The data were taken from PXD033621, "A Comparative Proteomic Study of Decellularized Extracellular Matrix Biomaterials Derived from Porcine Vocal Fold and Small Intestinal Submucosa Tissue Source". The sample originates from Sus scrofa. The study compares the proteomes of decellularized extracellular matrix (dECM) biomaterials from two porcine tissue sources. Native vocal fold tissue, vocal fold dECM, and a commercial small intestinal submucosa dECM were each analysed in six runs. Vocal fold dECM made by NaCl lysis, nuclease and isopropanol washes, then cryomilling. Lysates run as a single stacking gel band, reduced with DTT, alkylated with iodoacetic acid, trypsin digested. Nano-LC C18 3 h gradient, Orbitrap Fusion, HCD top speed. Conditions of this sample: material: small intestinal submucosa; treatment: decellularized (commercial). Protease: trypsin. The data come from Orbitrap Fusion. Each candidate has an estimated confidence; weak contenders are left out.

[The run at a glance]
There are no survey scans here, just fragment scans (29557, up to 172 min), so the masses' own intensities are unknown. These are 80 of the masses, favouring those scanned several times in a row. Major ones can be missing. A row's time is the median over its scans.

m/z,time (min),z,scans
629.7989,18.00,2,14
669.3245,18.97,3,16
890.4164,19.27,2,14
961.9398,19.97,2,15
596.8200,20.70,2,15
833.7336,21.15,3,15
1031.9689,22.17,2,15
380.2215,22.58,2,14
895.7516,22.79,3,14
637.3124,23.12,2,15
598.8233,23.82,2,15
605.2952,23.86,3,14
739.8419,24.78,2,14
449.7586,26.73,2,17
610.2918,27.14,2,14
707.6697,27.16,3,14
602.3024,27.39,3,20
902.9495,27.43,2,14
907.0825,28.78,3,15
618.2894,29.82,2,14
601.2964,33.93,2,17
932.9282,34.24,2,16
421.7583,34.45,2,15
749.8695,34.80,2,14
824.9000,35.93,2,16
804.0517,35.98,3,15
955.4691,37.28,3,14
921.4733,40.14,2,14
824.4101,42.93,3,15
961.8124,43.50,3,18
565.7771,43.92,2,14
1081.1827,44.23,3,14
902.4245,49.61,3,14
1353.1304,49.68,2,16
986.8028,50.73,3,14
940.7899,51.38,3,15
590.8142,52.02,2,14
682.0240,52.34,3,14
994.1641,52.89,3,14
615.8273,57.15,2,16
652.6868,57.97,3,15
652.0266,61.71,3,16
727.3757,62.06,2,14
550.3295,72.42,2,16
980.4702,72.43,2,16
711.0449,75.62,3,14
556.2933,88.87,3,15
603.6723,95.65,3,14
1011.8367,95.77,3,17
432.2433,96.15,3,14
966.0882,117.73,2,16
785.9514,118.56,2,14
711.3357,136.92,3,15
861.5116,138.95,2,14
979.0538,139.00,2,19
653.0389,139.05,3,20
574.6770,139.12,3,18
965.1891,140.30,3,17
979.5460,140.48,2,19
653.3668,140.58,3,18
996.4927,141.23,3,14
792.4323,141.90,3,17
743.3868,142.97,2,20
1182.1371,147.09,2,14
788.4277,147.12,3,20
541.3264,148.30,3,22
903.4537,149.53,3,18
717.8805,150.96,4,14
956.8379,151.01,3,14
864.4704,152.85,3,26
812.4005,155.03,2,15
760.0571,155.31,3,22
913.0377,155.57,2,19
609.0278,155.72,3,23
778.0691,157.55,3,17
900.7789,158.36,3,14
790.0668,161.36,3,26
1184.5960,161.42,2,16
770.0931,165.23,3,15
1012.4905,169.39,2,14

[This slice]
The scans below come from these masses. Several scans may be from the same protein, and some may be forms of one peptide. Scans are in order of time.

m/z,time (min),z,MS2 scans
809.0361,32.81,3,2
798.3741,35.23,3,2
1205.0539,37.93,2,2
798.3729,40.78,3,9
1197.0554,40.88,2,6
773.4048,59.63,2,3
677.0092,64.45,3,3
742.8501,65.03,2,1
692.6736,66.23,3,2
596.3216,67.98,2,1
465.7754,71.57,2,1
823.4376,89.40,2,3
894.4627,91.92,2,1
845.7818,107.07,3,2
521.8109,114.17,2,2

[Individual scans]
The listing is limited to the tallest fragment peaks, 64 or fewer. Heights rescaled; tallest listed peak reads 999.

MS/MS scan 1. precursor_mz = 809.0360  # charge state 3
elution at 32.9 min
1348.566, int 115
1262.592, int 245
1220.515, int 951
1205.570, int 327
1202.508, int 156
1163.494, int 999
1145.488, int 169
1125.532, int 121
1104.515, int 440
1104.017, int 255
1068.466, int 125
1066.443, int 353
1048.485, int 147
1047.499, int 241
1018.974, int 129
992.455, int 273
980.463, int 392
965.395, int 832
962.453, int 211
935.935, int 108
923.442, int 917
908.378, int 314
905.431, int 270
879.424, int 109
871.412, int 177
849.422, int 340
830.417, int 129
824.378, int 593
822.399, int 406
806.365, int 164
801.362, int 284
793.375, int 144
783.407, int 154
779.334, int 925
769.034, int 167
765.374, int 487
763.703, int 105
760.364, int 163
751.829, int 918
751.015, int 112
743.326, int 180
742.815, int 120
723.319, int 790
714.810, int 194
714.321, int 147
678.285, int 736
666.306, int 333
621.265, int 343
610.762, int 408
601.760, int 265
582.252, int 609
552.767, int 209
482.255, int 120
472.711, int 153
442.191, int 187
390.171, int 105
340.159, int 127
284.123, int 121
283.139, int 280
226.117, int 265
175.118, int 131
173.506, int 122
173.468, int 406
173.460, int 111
Matched peaks: 175.12 y1, 226.12 int. PQ, 283.14 int. GPQ, 284.12 int. GP(ox)P(ox), 340.16 int. GPQG, 390.17 y7^2, 442.19 b5, 582.25 y11^2, 601.76 y12-18^2, 610.76 y12^2, 621.27 y5, 678.29 y6, 714.32 y14-18^2, 714.81 y14-17^2, 723.32 y14^2, 742.82 y15-18^2, 751.83 y15^2, 779.33 y7, 801.36 y16^2, 806.37 b9-18, 824.38 b9, 905.43 b10-18, 908.38 y8, 923.44 b10, 935.94 y19^2, 962.45 b11-18, 965.40 y9, 980.46 b11, 992.46 y20^2, 1066.44 y10, 1145.49 y11-18, 1163.49 y11, 1202.51 y12-18, 1205.57 b13, 1220.52 y12, 1262.59 b14, 1348.57 y13
Sequence: TGP(ox)P(ox)GP(ox)P(ox)GVVGPQGPTGETGP(ox)M(ox)GER (confidence 70%)

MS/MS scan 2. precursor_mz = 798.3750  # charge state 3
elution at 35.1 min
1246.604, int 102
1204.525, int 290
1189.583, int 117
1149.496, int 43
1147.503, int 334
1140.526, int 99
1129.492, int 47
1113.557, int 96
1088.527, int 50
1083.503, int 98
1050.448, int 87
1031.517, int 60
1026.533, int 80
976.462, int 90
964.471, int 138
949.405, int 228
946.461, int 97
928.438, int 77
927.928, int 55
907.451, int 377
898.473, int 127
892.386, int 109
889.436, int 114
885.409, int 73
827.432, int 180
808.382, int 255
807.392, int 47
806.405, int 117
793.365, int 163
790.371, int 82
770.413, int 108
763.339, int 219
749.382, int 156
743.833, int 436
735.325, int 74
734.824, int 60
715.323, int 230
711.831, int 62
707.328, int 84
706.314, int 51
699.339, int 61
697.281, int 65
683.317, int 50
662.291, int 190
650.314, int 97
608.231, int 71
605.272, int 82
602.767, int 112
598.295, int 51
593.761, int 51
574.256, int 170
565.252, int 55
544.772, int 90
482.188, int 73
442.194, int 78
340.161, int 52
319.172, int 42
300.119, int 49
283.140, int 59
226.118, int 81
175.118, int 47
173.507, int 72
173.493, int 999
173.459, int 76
Matched peaks: 175.12 y1, 226.12 int. PQ, 283.14 int. GPQ, 340.16 int. GPQG, 442.19 b5, 565.25 y11-18^2, 574.26 y11^2, 593.76 y12-18^2, 598.30 y6-64, 602.77 y12^2, 605.27 y5, 662.29 y6, 699.34 y7-64, 706.31 y14-18^2, 711.83 y15-64^2, 715.32 y14^2, 734.82 y15-18^2, 735.33 y15-17^2, 743.83 y15^2, 763.34 y7, 790.37 b9-18, 793.37 y16^2, 808.38 b9, 885.41 y9-64, 889.44 b10-18, 892.39 y8, 907.45 b10, 927.93 y19^2, 946.46 b11-18, 949.41 y9, 964.47 b11, 976.46 y20^2, 1050.45 y10, 1083.50 y11-64, 1129.49 y11-18, 1140.53 y12-64, 1147.50 y11, 1189.58 b13, 1204.53 y12, 1246.60 b14
Sequence: TGP(ox)P(ox)GPP(ox)GVVGPQGPTGETGPM(ox)GER (confidence 45%) or TGP(ox)P(ox)GPP(ox)GVVGPQGPTGETGP(ox)MGER (confidence 20%)

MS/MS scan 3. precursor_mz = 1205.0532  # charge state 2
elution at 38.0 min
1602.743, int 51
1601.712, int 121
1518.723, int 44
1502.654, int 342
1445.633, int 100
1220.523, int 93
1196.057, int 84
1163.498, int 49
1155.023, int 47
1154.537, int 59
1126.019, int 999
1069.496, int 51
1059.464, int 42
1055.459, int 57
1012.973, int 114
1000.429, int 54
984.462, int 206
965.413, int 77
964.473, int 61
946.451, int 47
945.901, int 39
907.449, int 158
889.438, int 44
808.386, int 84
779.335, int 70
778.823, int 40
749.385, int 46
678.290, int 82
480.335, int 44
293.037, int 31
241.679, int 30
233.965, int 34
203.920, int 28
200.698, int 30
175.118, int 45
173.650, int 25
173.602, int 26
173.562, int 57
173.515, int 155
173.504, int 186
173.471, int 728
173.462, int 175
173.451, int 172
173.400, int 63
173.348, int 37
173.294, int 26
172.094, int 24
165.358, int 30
Matched peaks: 175.12 y1, 678.29 y6, 779.34 y7, 808.39 b9, 889.44 b10-18, 907.45 b10, 964.47 b11, 984.46 y20^2, 1012.97 y21^2, 1069.50 y22^2, 1126.02 y23^2, 1154.54 y24^2, 1163.50 y11, 1196.06 prec-18^2, 1220.52 y12, 1445.63 y14, 1502.65 y15, 1601.71 y16
Sequence: TGP(ox)P(ox)GPP(ox)GVVGPQGPTGETGP(ox)M(ox)GER (confidence 70%)

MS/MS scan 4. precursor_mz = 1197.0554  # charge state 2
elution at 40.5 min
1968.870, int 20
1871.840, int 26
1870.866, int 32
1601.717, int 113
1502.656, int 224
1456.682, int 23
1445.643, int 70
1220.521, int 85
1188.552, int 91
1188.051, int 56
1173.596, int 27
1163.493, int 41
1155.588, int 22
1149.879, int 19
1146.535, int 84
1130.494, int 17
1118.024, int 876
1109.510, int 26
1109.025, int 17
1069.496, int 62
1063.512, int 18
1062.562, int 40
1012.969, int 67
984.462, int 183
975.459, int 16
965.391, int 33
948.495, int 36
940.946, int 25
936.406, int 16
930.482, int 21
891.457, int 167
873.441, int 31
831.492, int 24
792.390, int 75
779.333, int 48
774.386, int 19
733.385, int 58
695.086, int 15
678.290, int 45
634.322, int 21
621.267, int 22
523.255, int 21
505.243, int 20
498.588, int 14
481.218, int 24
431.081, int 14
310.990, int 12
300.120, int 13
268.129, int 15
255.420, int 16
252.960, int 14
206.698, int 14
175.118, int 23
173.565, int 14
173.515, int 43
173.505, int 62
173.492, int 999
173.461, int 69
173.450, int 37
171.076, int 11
Matched peaks: 171.08 int. P(ox)G, 175.12 y1, 268.13 int. GPP(ox), 505.24 b6-18, 523.26 b6, 621.27 y5, 678.29 y6, 774.39 b9-18, 779.33 y7, 792.39 b9, 873.44 b10-18, 891.46 b10, 965.39 y9, 975.46 y20-18^2, 984.46 y20^2, 1012.97 y21^2, 1069.50 y22^2, 1109.03 y23-18^2, 1109.51 y23-17^2, 1118.02 y23^2, 1146.54 y24^2, 1155.59 b13-18, 1163.49 y11, 1173.60 b13, 1188.05 prec-18^2, 1188.55 prec-17^2, 1220.52 y12, 1445.64 y14, 1502.66 y15, 1601.72 y16, 1870.87 y19
Sequence: TGPP(ox)GPP(ox)GVVGPQGPTGETGP(ox)M(ox)GER (confidence 75%)

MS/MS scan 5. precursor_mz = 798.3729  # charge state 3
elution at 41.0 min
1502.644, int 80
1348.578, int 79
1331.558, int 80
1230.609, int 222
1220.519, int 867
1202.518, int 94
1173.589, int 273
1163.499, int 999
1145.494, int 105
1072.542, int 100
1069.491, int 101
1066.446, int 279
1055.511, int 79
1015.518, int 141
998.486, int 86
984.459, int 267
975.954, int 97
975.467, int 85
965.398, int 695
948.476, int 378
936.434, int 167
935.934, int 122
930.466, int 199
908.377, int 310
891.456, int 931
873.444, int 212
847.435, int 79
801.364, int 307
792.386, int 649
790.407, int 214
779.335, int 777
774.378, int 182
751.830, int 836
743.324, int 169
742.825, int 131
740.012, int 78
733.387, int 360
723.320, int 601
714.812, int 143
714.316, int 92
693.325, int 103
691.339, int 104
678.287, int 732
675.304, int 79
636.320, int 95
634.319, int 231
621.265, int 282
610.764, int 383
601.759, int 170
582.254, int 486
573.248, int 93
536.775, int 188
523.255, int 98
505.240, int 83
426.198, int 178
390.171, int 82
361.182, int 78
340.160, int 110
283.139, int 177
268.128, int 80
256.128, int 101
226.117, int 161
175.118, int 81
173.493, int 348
Matched peaks: 175.12 y1, 226.12 int. PQ, 256.13 b3, 268.13 int. GPP(ox), 283.14 int. GPQ, 340.16 int. GPQG, 361.18 y3, 390.17 y7^2, 426.20 b5, 505.24 b6-18, 523.26 b6, 573.25 y11-18^2, 582.25 y11^2, 601.76 y12-18^2, 610.76 y12^2, 621.27 y5, 675.30 b8-18, 678.29 y6, 693.33 b8, 714.32 y14-18^2, 714.81 y14-17^2, 723.32 y14^2, 742.83 y15-18^2, 743.32 y15-18^2+i, 751.83 y15^2, 774.38 b9-18, 779.34 y7, 792.39 b9, 801.36 y16^2, 873.44 b10-18, 891.46 b10, 908.38 y8, 930.47 b11-18, 935.93 y19^2, 936.43 y19^2+i, 948.48 b11, 965.40 y9, 975.95 y20-17^2, 984.46 y20^2, 1066.45 y10, 1069.49 y22^2, 1145.49 y11-18, 1163.50 y11, 1173.59 b13, 1202.52 y12-18, 1220.52 y12, 1230.61 b14, 1331.56 y13-17, 1348.58 y13, 1502.64 y15
Sequence: TGPP(ox)GPP(ox)GVVGPQGPTGETGP(ox)M(ox)GER (confidence 70%)

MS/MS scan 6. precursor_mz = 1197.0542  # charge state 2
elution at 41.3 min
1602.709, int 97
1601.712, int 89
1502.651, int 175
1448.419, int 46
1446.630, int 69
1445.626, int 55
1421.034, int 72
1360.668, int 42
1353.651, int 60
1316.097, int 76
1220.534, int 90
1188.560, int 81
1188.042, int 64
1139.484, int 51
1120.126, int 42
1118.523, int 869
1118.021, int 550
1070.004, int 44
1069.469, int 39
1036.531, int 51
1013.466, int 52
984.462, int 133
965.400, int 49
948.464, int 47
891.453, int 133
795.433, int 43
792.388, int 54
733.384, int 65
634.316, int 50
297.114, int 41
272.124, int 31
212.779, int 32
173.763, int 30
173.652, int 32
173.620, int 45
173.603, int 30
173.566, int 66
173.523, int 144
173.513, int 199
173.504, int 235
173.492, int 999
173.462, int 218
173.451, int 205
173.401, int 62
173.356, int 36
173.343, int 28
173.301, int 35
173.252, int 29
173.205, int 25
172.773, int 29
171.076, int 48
Matched peaks: 272.12 int. TGP(ox), 792.39 b9, 891.45 b10, 948.46 b11, 965.40 y9, 984.46 y20^2, 1118.02 y23^2, 1118.52 y23^2+i, 1188.04 prec-18^2, 1188.56 prec-17^2, 1220.53 y12, 1445.63 y14, 1446.63 y14+i, 1502.65 y15, 1601.71 y16, 1602.71 y16+i
Sequence: TGPP(ox)GPP(ox)GVVGPQGPTGETGP(ox)M(ox)GER (confidence 20%) or TGP(ox)PGPP(ox)GVVGPQGPTGETGP(ox)M(ox)GER (confidence 10%)

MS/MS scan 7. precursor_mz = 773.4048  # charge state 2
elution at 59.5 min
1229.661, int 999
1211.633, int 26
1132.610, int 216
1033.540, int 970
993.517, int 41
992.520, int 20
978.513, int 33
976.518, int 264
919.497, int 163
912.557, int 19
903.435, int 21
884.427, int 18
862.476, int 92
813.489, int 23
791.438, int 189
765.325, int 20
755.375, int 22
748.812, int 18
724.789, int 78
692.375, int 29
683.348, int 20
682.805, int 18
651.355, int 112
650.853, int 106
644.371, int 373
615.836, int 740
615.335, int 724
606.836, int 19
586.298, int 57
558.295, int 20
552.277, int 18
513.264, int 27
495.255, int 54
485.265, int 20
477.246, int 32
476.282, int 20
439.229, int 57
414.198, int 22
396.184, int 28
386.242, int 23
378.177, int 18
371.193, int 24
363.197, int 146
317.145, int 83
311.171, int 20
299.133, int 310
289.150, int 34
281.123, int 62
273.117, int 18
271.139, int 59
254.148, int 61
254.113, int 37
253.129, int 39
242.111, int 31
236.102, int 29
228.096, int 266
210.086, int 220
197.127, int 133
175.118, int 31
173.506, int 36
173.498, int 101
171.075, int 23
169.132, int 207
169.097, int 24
Matched peaks: 169.10 int. AP, 169.13 int. PV-28, 175.12 y1, 197.13 int. PV, 228.10 b3-18, 254.15 int. PVG, 271.14 int. VGGG, 289.15 a4, 299.13 b4-18, 311.17 int. PVGG, 317.15 b4, 363.20 y3, 396.18 b5-18, 414.20 b5, 439.23 int. PVGGGA, 476.28 y4, 495.26 b6-18, 513.26 b6, 552.28 b7-18, 558.30 y12-17^2, 615.34 y13^2, 615.84 y13^2+i, 644.37 y6, 650.85 y14^2, 651.36 y14^2+i, 692.38 y15-18^2, 791.44 y7, 862.48 y8, 884.43 b11-18, 919.50 y9, 976.52 y10, 1033.54 y11, 1132.61 y12, 1229.66 y13
Sequence: GSTAPVGGGAFPAISTR (confidence 99%)

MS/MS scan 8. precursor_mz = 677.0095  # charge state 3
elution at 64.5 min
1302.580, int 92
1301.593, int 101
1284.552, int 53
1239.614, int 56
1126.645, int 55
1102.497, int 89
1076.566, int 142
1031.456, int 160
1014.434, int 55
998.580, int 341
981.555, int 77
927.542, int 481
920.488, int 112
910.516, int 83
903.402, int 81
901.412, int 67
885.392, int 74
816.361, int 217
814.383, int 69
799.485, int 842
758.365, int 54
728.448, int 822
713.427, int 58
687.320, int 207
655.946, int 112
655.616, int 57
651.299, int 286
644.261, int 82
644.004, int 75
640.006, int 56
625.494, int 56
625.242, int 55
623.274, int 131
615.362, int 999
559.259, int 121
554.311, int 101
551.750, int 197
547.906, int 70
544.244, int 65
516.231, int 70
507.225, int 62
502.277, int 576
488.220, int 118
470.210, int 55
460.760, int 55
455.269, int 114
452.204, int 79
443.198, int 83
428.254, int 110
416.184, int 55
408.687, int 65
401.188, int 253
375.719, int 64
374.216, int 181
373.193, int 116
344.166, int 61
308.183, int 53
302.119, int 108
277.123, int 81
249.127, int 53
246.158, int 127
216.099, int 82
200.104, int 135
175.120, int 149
Matched peaks: 175.12 y1, 200.10 int. AQ, 216.10 int. SQ, 246.16 y2, 302.12 b3, 308.18 y5^2, 344.17 int. PM(ox)V, 373.19 a4, 374.22 y3, 401.19 b4, 416.18 int. SAQE, 470.21 b5-18, 488.22 b5, 502.28 y4, 559.26 b6, 615.36 y5, 687.32 b7, 728.45 y6, 799.49 y7, 816.36 b8, 885.39 b9-18, 903.40 b9, 910.52 y8-17, 927.54 y8, 981.56 y9-17, 998.58 y9, 1014.43 b10-17, 1031.46 b10, 1102.50 b11, 1126.65 y10, 1284.55 b13-17, 1301.59 b13
Sequence: GPM(ox)VSAQESQAQAILQQAR (confidence 95%)

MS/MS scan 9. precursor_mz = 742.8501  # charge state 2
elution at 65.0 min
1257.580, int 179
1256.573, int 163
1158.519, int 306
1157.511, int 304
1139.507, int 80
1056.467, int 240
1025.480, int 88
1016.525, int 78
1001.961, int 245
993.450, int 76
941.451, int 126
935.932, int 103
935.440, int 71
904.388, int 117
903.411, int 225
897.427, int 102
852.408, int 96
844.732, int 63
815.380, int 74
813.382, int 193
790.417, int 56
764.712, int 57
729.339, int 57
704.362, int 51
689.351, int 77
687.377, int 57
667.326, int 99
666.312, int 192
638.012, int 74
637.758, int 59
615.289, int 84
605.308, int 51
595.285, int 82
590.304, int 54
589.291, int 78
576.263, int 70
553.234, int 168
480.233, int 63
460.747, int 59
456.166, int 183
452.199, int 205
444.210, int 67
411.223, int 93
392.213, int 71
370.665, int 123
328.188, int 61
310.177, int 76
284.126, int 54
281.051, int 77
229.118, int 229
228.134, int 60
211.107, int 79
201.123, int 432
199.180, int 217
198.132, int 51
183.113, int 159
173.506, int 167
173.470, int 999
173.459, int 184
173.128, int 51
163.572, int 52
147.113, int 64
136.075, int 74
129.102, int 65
Matched peaks: 129.10 y1-18, 147.11 y1, 201.12 a2, 211.11 b2-18, 229.12 b2, 310.18 b3-18, 328.19 b3, 392.21 y4, 411.22 b4-18, 444.21 int. VTDQ, 553.23 y5, 666.31 y6, 813.38 y7, 941.45 y8, 1056.47 y9, 1139.51 y10-18, 1157.51 y10, 1158.52 y10+i, 1256.57 y11, 1257.58 y11+i
Sequence: EVVTDQFLC(cm)SGTK (confidence 99%)

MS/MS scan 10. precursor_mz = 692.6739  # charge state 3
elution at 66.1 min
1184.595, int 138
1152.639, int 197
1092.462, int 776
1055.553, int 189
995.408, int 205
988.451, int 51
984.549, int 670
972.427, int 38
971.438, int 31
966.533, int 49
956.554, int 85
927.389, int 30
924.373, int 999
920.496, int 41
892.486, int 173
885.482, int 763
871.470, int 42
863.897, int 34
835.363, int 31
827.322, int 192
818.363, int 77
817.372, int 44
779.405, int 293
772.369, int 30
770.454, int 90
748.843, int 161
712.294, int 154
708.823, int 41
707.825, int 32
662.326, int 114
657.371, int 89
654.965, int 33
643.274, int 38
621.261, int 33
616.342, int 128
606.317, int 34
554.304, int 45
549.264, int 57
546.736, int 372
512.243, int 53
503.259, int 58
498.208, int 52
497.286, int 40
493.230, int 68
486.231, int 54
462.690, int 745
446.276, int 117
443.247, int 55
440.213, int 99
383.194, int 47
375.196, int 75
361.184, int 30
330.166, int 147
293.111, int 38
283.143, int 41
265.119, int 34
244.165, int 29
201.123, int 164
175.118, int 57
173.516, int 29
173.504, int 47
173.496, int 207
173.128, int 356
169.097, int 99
Matched peaks: 169.10 b2-17, 175.12 y1, 361.18 y3, 383.19 int. PGID, 443.25 b9^2, 446.28 b4, 462.69 y8^2, 498.21 y9^2, 546.74 y10^2, 549.26 y5, 616.34 b13-18^2, 657.37 b7, 712.29 y6, 770.45 b8, 827.32 y7, 863.90 y17-17^2, 885.48 b9, 924.37 y8, 956.55 a10, 966.53 b10-18, 984.55 b10, 995.41 y9, 1092.46 y10, 1152.64 b12
Sequence: KGFIGPGIDVPAPDM(diox)STGER (confidence 90%)

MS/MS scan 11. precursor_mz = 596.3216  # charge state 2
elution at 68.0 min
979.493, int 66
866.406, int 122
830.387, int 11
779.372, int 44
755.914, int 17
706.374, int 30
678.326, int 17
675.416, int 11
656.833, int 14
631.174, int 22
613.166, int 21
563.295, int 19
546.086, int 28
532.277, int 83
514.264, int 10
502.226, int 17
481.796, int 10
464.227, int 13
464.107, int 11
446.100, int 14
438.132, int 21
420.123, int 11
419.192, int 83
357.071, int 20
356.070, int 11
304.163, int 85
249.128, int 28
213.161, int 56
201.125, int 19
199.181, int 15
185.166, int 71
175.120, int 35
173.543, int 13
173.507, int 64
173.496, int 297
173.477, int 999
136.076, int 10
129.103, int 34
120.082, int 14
Matched peaks: 175.12 y1, 185.17 a2, 213.16 b2, 464.23 y3, 563.30 y4, 678.33 y5, 779.37 y6, 866.41 y7, 979.49 y8
Sequence: VLISTDVW(diox)AR (confidence 90%)

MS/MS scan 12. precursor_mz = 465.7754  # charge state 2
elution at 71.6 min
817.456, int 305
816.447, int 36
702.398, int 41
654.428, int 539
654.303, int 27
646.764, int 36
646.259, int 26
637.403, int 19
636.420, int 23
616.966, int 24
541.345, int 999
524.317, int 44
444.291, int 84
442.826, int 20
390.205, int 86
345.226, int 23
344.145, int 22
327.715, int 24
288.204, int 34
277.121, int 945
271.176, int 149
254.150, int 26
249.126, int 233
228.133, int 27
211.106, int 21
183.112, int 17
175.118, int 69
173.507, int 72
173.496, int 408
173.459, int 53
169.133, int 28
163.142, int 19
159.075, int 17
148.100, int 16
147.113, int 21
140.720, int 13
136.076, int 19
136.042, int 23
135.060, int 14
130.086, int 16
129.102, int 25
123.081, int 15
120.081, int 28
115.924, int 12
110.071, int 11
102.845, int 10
Matched peaks: 175.12 y1, 249.13 a2, 254.15 int. PGV, 271.18 y5^2, 277.12 b2, 288.20 y2, 327.72 y6^2, 390.21 b3, 444.29 y4, 524.32 y5-17, 541.35 y5, 637.40 y6-17, 654.43 y6, 817.46 y7
Sequence: IM(diox)LPGVLR (confidence 45%) or LM(diox)IPGVLR (confidence 45%)

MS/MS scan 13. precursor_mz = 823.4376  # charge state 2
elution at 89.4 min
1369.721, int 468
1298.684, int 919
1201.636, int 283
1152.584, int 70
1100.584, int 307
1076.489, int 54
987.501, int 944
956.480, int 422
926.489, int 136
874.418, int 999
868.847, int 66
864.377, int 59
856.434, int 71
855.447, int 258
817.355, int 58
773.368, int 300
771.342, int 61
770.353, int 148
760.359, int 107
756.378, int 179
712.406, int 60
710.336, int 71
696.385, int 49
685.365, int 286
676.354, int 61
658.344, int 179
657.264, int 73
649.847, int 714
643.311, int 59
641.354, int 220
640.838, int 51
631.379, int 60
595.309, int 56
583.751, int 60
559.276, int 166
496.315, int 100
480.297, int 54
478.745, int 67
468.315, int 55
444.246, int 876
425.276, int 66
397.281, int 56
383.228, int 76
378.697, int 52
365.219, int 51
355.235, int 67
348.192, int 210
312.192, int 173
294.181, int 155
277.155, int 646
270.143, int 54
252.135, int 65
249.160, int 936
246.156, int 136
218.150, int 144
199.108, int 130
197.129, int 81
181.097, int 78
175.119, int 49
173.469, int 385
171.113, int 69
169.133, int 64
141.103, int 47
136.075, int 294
Matched peaks: 136.08 imm Y, 171.11 int. PT-28, 181.10 int. PT-18, 199.11 int. PT, 218.15 y2, 249.16 a2, 252.14 int. APT-18, 270.14 int. APT, 277.16 b2, 294.18 int. PTI-18, 312.19 int. PTI, 348.19 b3, 383.23 int. IAPT, 425.28 int. PTIL, 444.25 y4, 559.28 y5, 640.84 y12-18^2, 641.35 int. PTILTD, 649.85 y12^2, 658.34 y6, 676.35 y13-18^2, 685.37 y13^2, 773.37 y7, 874.42 y8, 987.50 y9, 1100.58 y10, 1201.64 y11, 1298.68 y12, 1369.72 y13
Sequence: YIAPTILTDVDPEAK (confidence 99%)

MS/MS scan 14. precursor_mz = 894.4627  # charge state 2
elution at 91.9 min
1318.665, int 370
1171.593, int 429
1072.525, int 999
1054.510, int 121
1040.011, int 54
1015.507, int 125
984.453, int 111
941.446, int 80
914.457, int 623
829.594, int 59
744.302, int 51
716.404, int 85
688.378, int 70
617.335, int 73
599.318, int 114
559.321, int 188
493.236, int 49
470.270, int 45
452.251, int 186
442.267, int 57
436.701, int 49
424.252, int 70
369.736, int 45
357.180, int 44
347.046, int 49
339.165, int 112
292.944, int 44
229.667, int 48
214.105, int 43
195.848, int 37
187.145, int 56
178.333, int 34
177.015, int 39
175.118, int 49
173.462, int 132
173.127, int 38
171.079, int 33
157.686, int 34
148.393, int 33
Matched peaks: 175.12 y1, 339.17 b4-18, 357.18 b4, 442.27 a5, 452.25 b5-18, 470.27 b5, 559.32 y5, 599.32 b6-18, 617.34 b6, 716.40 b7, 914.46 y8, 1015.51 y9, 1054.51 y10-18, 1072.53 y10, 1171.59 y11, 1318.67 y12
Sequence: ELGGLFVGTPEEPSLSR (confidence 99%)

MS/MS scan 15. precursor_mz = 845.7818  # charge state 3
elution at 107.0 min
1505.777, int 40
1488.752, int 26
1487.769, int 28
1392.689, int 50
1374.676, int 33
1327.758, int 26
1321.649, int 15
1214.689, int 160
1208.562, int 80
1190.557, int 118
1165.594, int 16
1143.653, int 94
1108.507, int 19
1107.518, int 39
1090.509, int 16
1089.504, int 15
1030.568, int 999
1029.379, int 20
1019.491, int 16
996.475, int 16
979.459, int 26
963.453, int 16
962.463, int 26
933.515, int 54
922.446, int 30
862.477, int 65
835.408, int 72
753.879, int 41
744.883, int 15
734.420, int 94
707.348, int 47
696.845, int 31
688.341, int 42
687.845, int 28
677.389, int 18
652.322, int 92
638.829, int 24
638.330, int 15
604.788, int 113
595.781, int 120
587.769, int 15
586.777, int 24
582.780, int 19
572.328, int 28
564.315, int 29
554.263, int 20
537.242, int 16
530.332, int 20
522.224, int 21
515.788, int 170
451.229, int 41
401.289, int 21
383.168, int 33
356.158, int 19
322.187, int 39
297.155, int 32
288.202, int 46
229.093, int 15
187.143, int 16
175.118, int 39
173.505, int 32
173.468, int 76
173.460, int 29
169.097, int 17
Matched peaks: 169.10 int. PA, 175.12 y1, 229.09 b4, 297.16 int. PAQ, 322.19 y2, 383.17 b6, 451.23 y3, 515.79 y9^2, 537.24 b8, 564.32 y4, 572.33 y10^2, 707.35 b10, 734.42 y6, 835.41 b11, 862.48 y7, 922.45 b12, 933.52 y8, 979.46 b13, 1030.57 y9, 1089.50 b14-18, 1090.51 b14-18+i, 1107.52 b14, 1143.65 y10, 1190.56 b15-18, 1208.56 b15, 1214.69 y11, 1321.65 b16, 1374.68 b17-18, 1392.69 b17, 1487.77 b18-18, 1488.75 b18-17, 1505.78 b18
Sequence: GGGGPGPGGLQSGQTIALPAQGLIEFR (confidence 99%)

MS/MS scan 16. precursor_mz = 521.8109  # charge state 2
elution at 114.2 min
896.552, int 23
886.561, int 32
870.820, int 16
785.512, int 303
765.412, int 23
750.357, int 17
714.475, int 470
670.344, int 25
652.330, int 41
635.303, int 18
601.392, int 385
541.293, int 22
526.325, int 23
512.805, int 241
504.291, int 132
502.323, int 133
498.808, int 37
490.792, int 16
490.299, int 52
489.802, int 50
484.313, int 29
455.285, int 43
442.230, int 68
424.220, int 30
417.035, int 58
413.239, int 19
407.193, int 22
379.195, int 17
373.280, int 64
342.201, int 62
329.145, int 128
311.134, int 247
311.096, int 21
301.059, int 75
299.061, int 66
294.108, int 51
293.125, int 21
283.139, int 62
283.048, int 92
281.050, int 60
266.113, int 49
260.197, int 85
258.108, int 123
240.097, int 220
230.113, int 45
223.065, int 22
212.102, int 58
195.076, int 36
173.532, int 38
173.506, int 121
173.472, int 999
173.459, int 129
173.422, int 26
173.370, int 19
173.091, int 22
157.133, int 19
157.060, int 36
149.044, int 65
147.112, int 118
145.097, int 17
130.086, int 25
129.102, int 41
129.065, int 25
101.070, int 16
Matched peaks: 101.07 imm Q, 129.10 y1-18, 130.09 y1-17, 147.11 y1, 157.13 a2, 260.20 y2, 373.28 y3, 413.24 b4, 484.31 y4-18, 502.32 y4, 512.81 prec-18^2, 541.29 b5, 652.33 b6-18, 670.34 b6, 765.41 b7-18
Sequence: ALEVQELLK (confidence 90%)

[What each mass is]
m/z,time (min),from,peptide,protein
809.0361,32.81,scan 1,TGP(ox)P(ox)GP(ox)P(ox)GVVGPQGPTGETGP(ox)M(ox)GER (uncertain),"Fibrillar collagen NC1 domain-containing protein (A0A8D1RWC2), if the peptide is right"
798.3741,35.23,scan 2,TGP(ox)P(ox)GPP(ox)GVVGPQGPTGETGPM(ox)GER (only a guess),"Fibrillar collagen NC1 domain-containing protein (A0A8D1RWC2), if the peptide is right"
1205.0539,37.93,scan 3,TGP(ox)P(ox)GPP(ox)GVVGPQGPTGETGP(ox)M(ox)GER (uncertain),"Fibrillar collagen NC1 domain-containing protein (A0A8D1RWC2), if the peptide is right"
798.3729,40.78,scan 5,TGPP(ox)GPP(ox)GVVGPQGPTGETGP(ox)M(ox)GER (uncertain),"Fibrillar collagen NC1 domain-containing protein (A0A8D1RWC2), if the peptide is right"
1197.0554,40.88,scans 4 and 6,TGPP(ox)GPP(ox)GVVGPQGPTGETGP(ox)M(ox)GER (uncertain),"Fibrillar collagen NC1 domain-containing protein (A0A8D1RWC2), if the peptide is right"
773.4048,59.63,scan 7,GSTAPVGGGAFPAISTR,Protein disulfide-isomerase A6 (A0A8D0U8C8)
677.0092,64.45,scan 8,GPM(ox)VSAQESQAQAILQQAR,Fibrillar collagen NC1 domain-containing protein (A0A8D1RWC2)
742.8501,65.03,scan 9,EVVTDQFLC(cm)SGTK,Complement C2 (A0A8D1LBH8)
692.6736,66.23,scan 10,KGFIGPGIDVPAPDM(diox)STGER,GLUD1
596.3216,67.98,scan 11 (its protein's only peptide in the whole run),VLISTDVW(diox)AR,EIF4A3 (rests on one peptide)
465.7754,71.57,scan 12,IM(diox)LPGVLR (I or L uncertain),H/ACA ribonucleoprotein complex subunit DKC1 (A0A8D1AW01)
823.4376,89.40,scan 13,YIAPTILTDVDPEAK,Aldehyde dehydrogenase family 3 member A2 (A0A8D1HL72)
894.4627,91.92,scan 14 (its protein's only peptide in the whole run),ELGGLFVGTPEEPSLSR,EPHX2 (rests on one peptide)
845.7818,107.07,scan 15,GGGGPGPGGLQSGQTIALPAQGLIEFR,Purine rich element binding protein B (A0A8D1J0V2)
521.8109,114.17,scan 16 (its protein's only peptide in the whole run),ALEVQELLK,Transport and golgi organization 6 homolog (A0A8D0MK53) (rests on one peptide)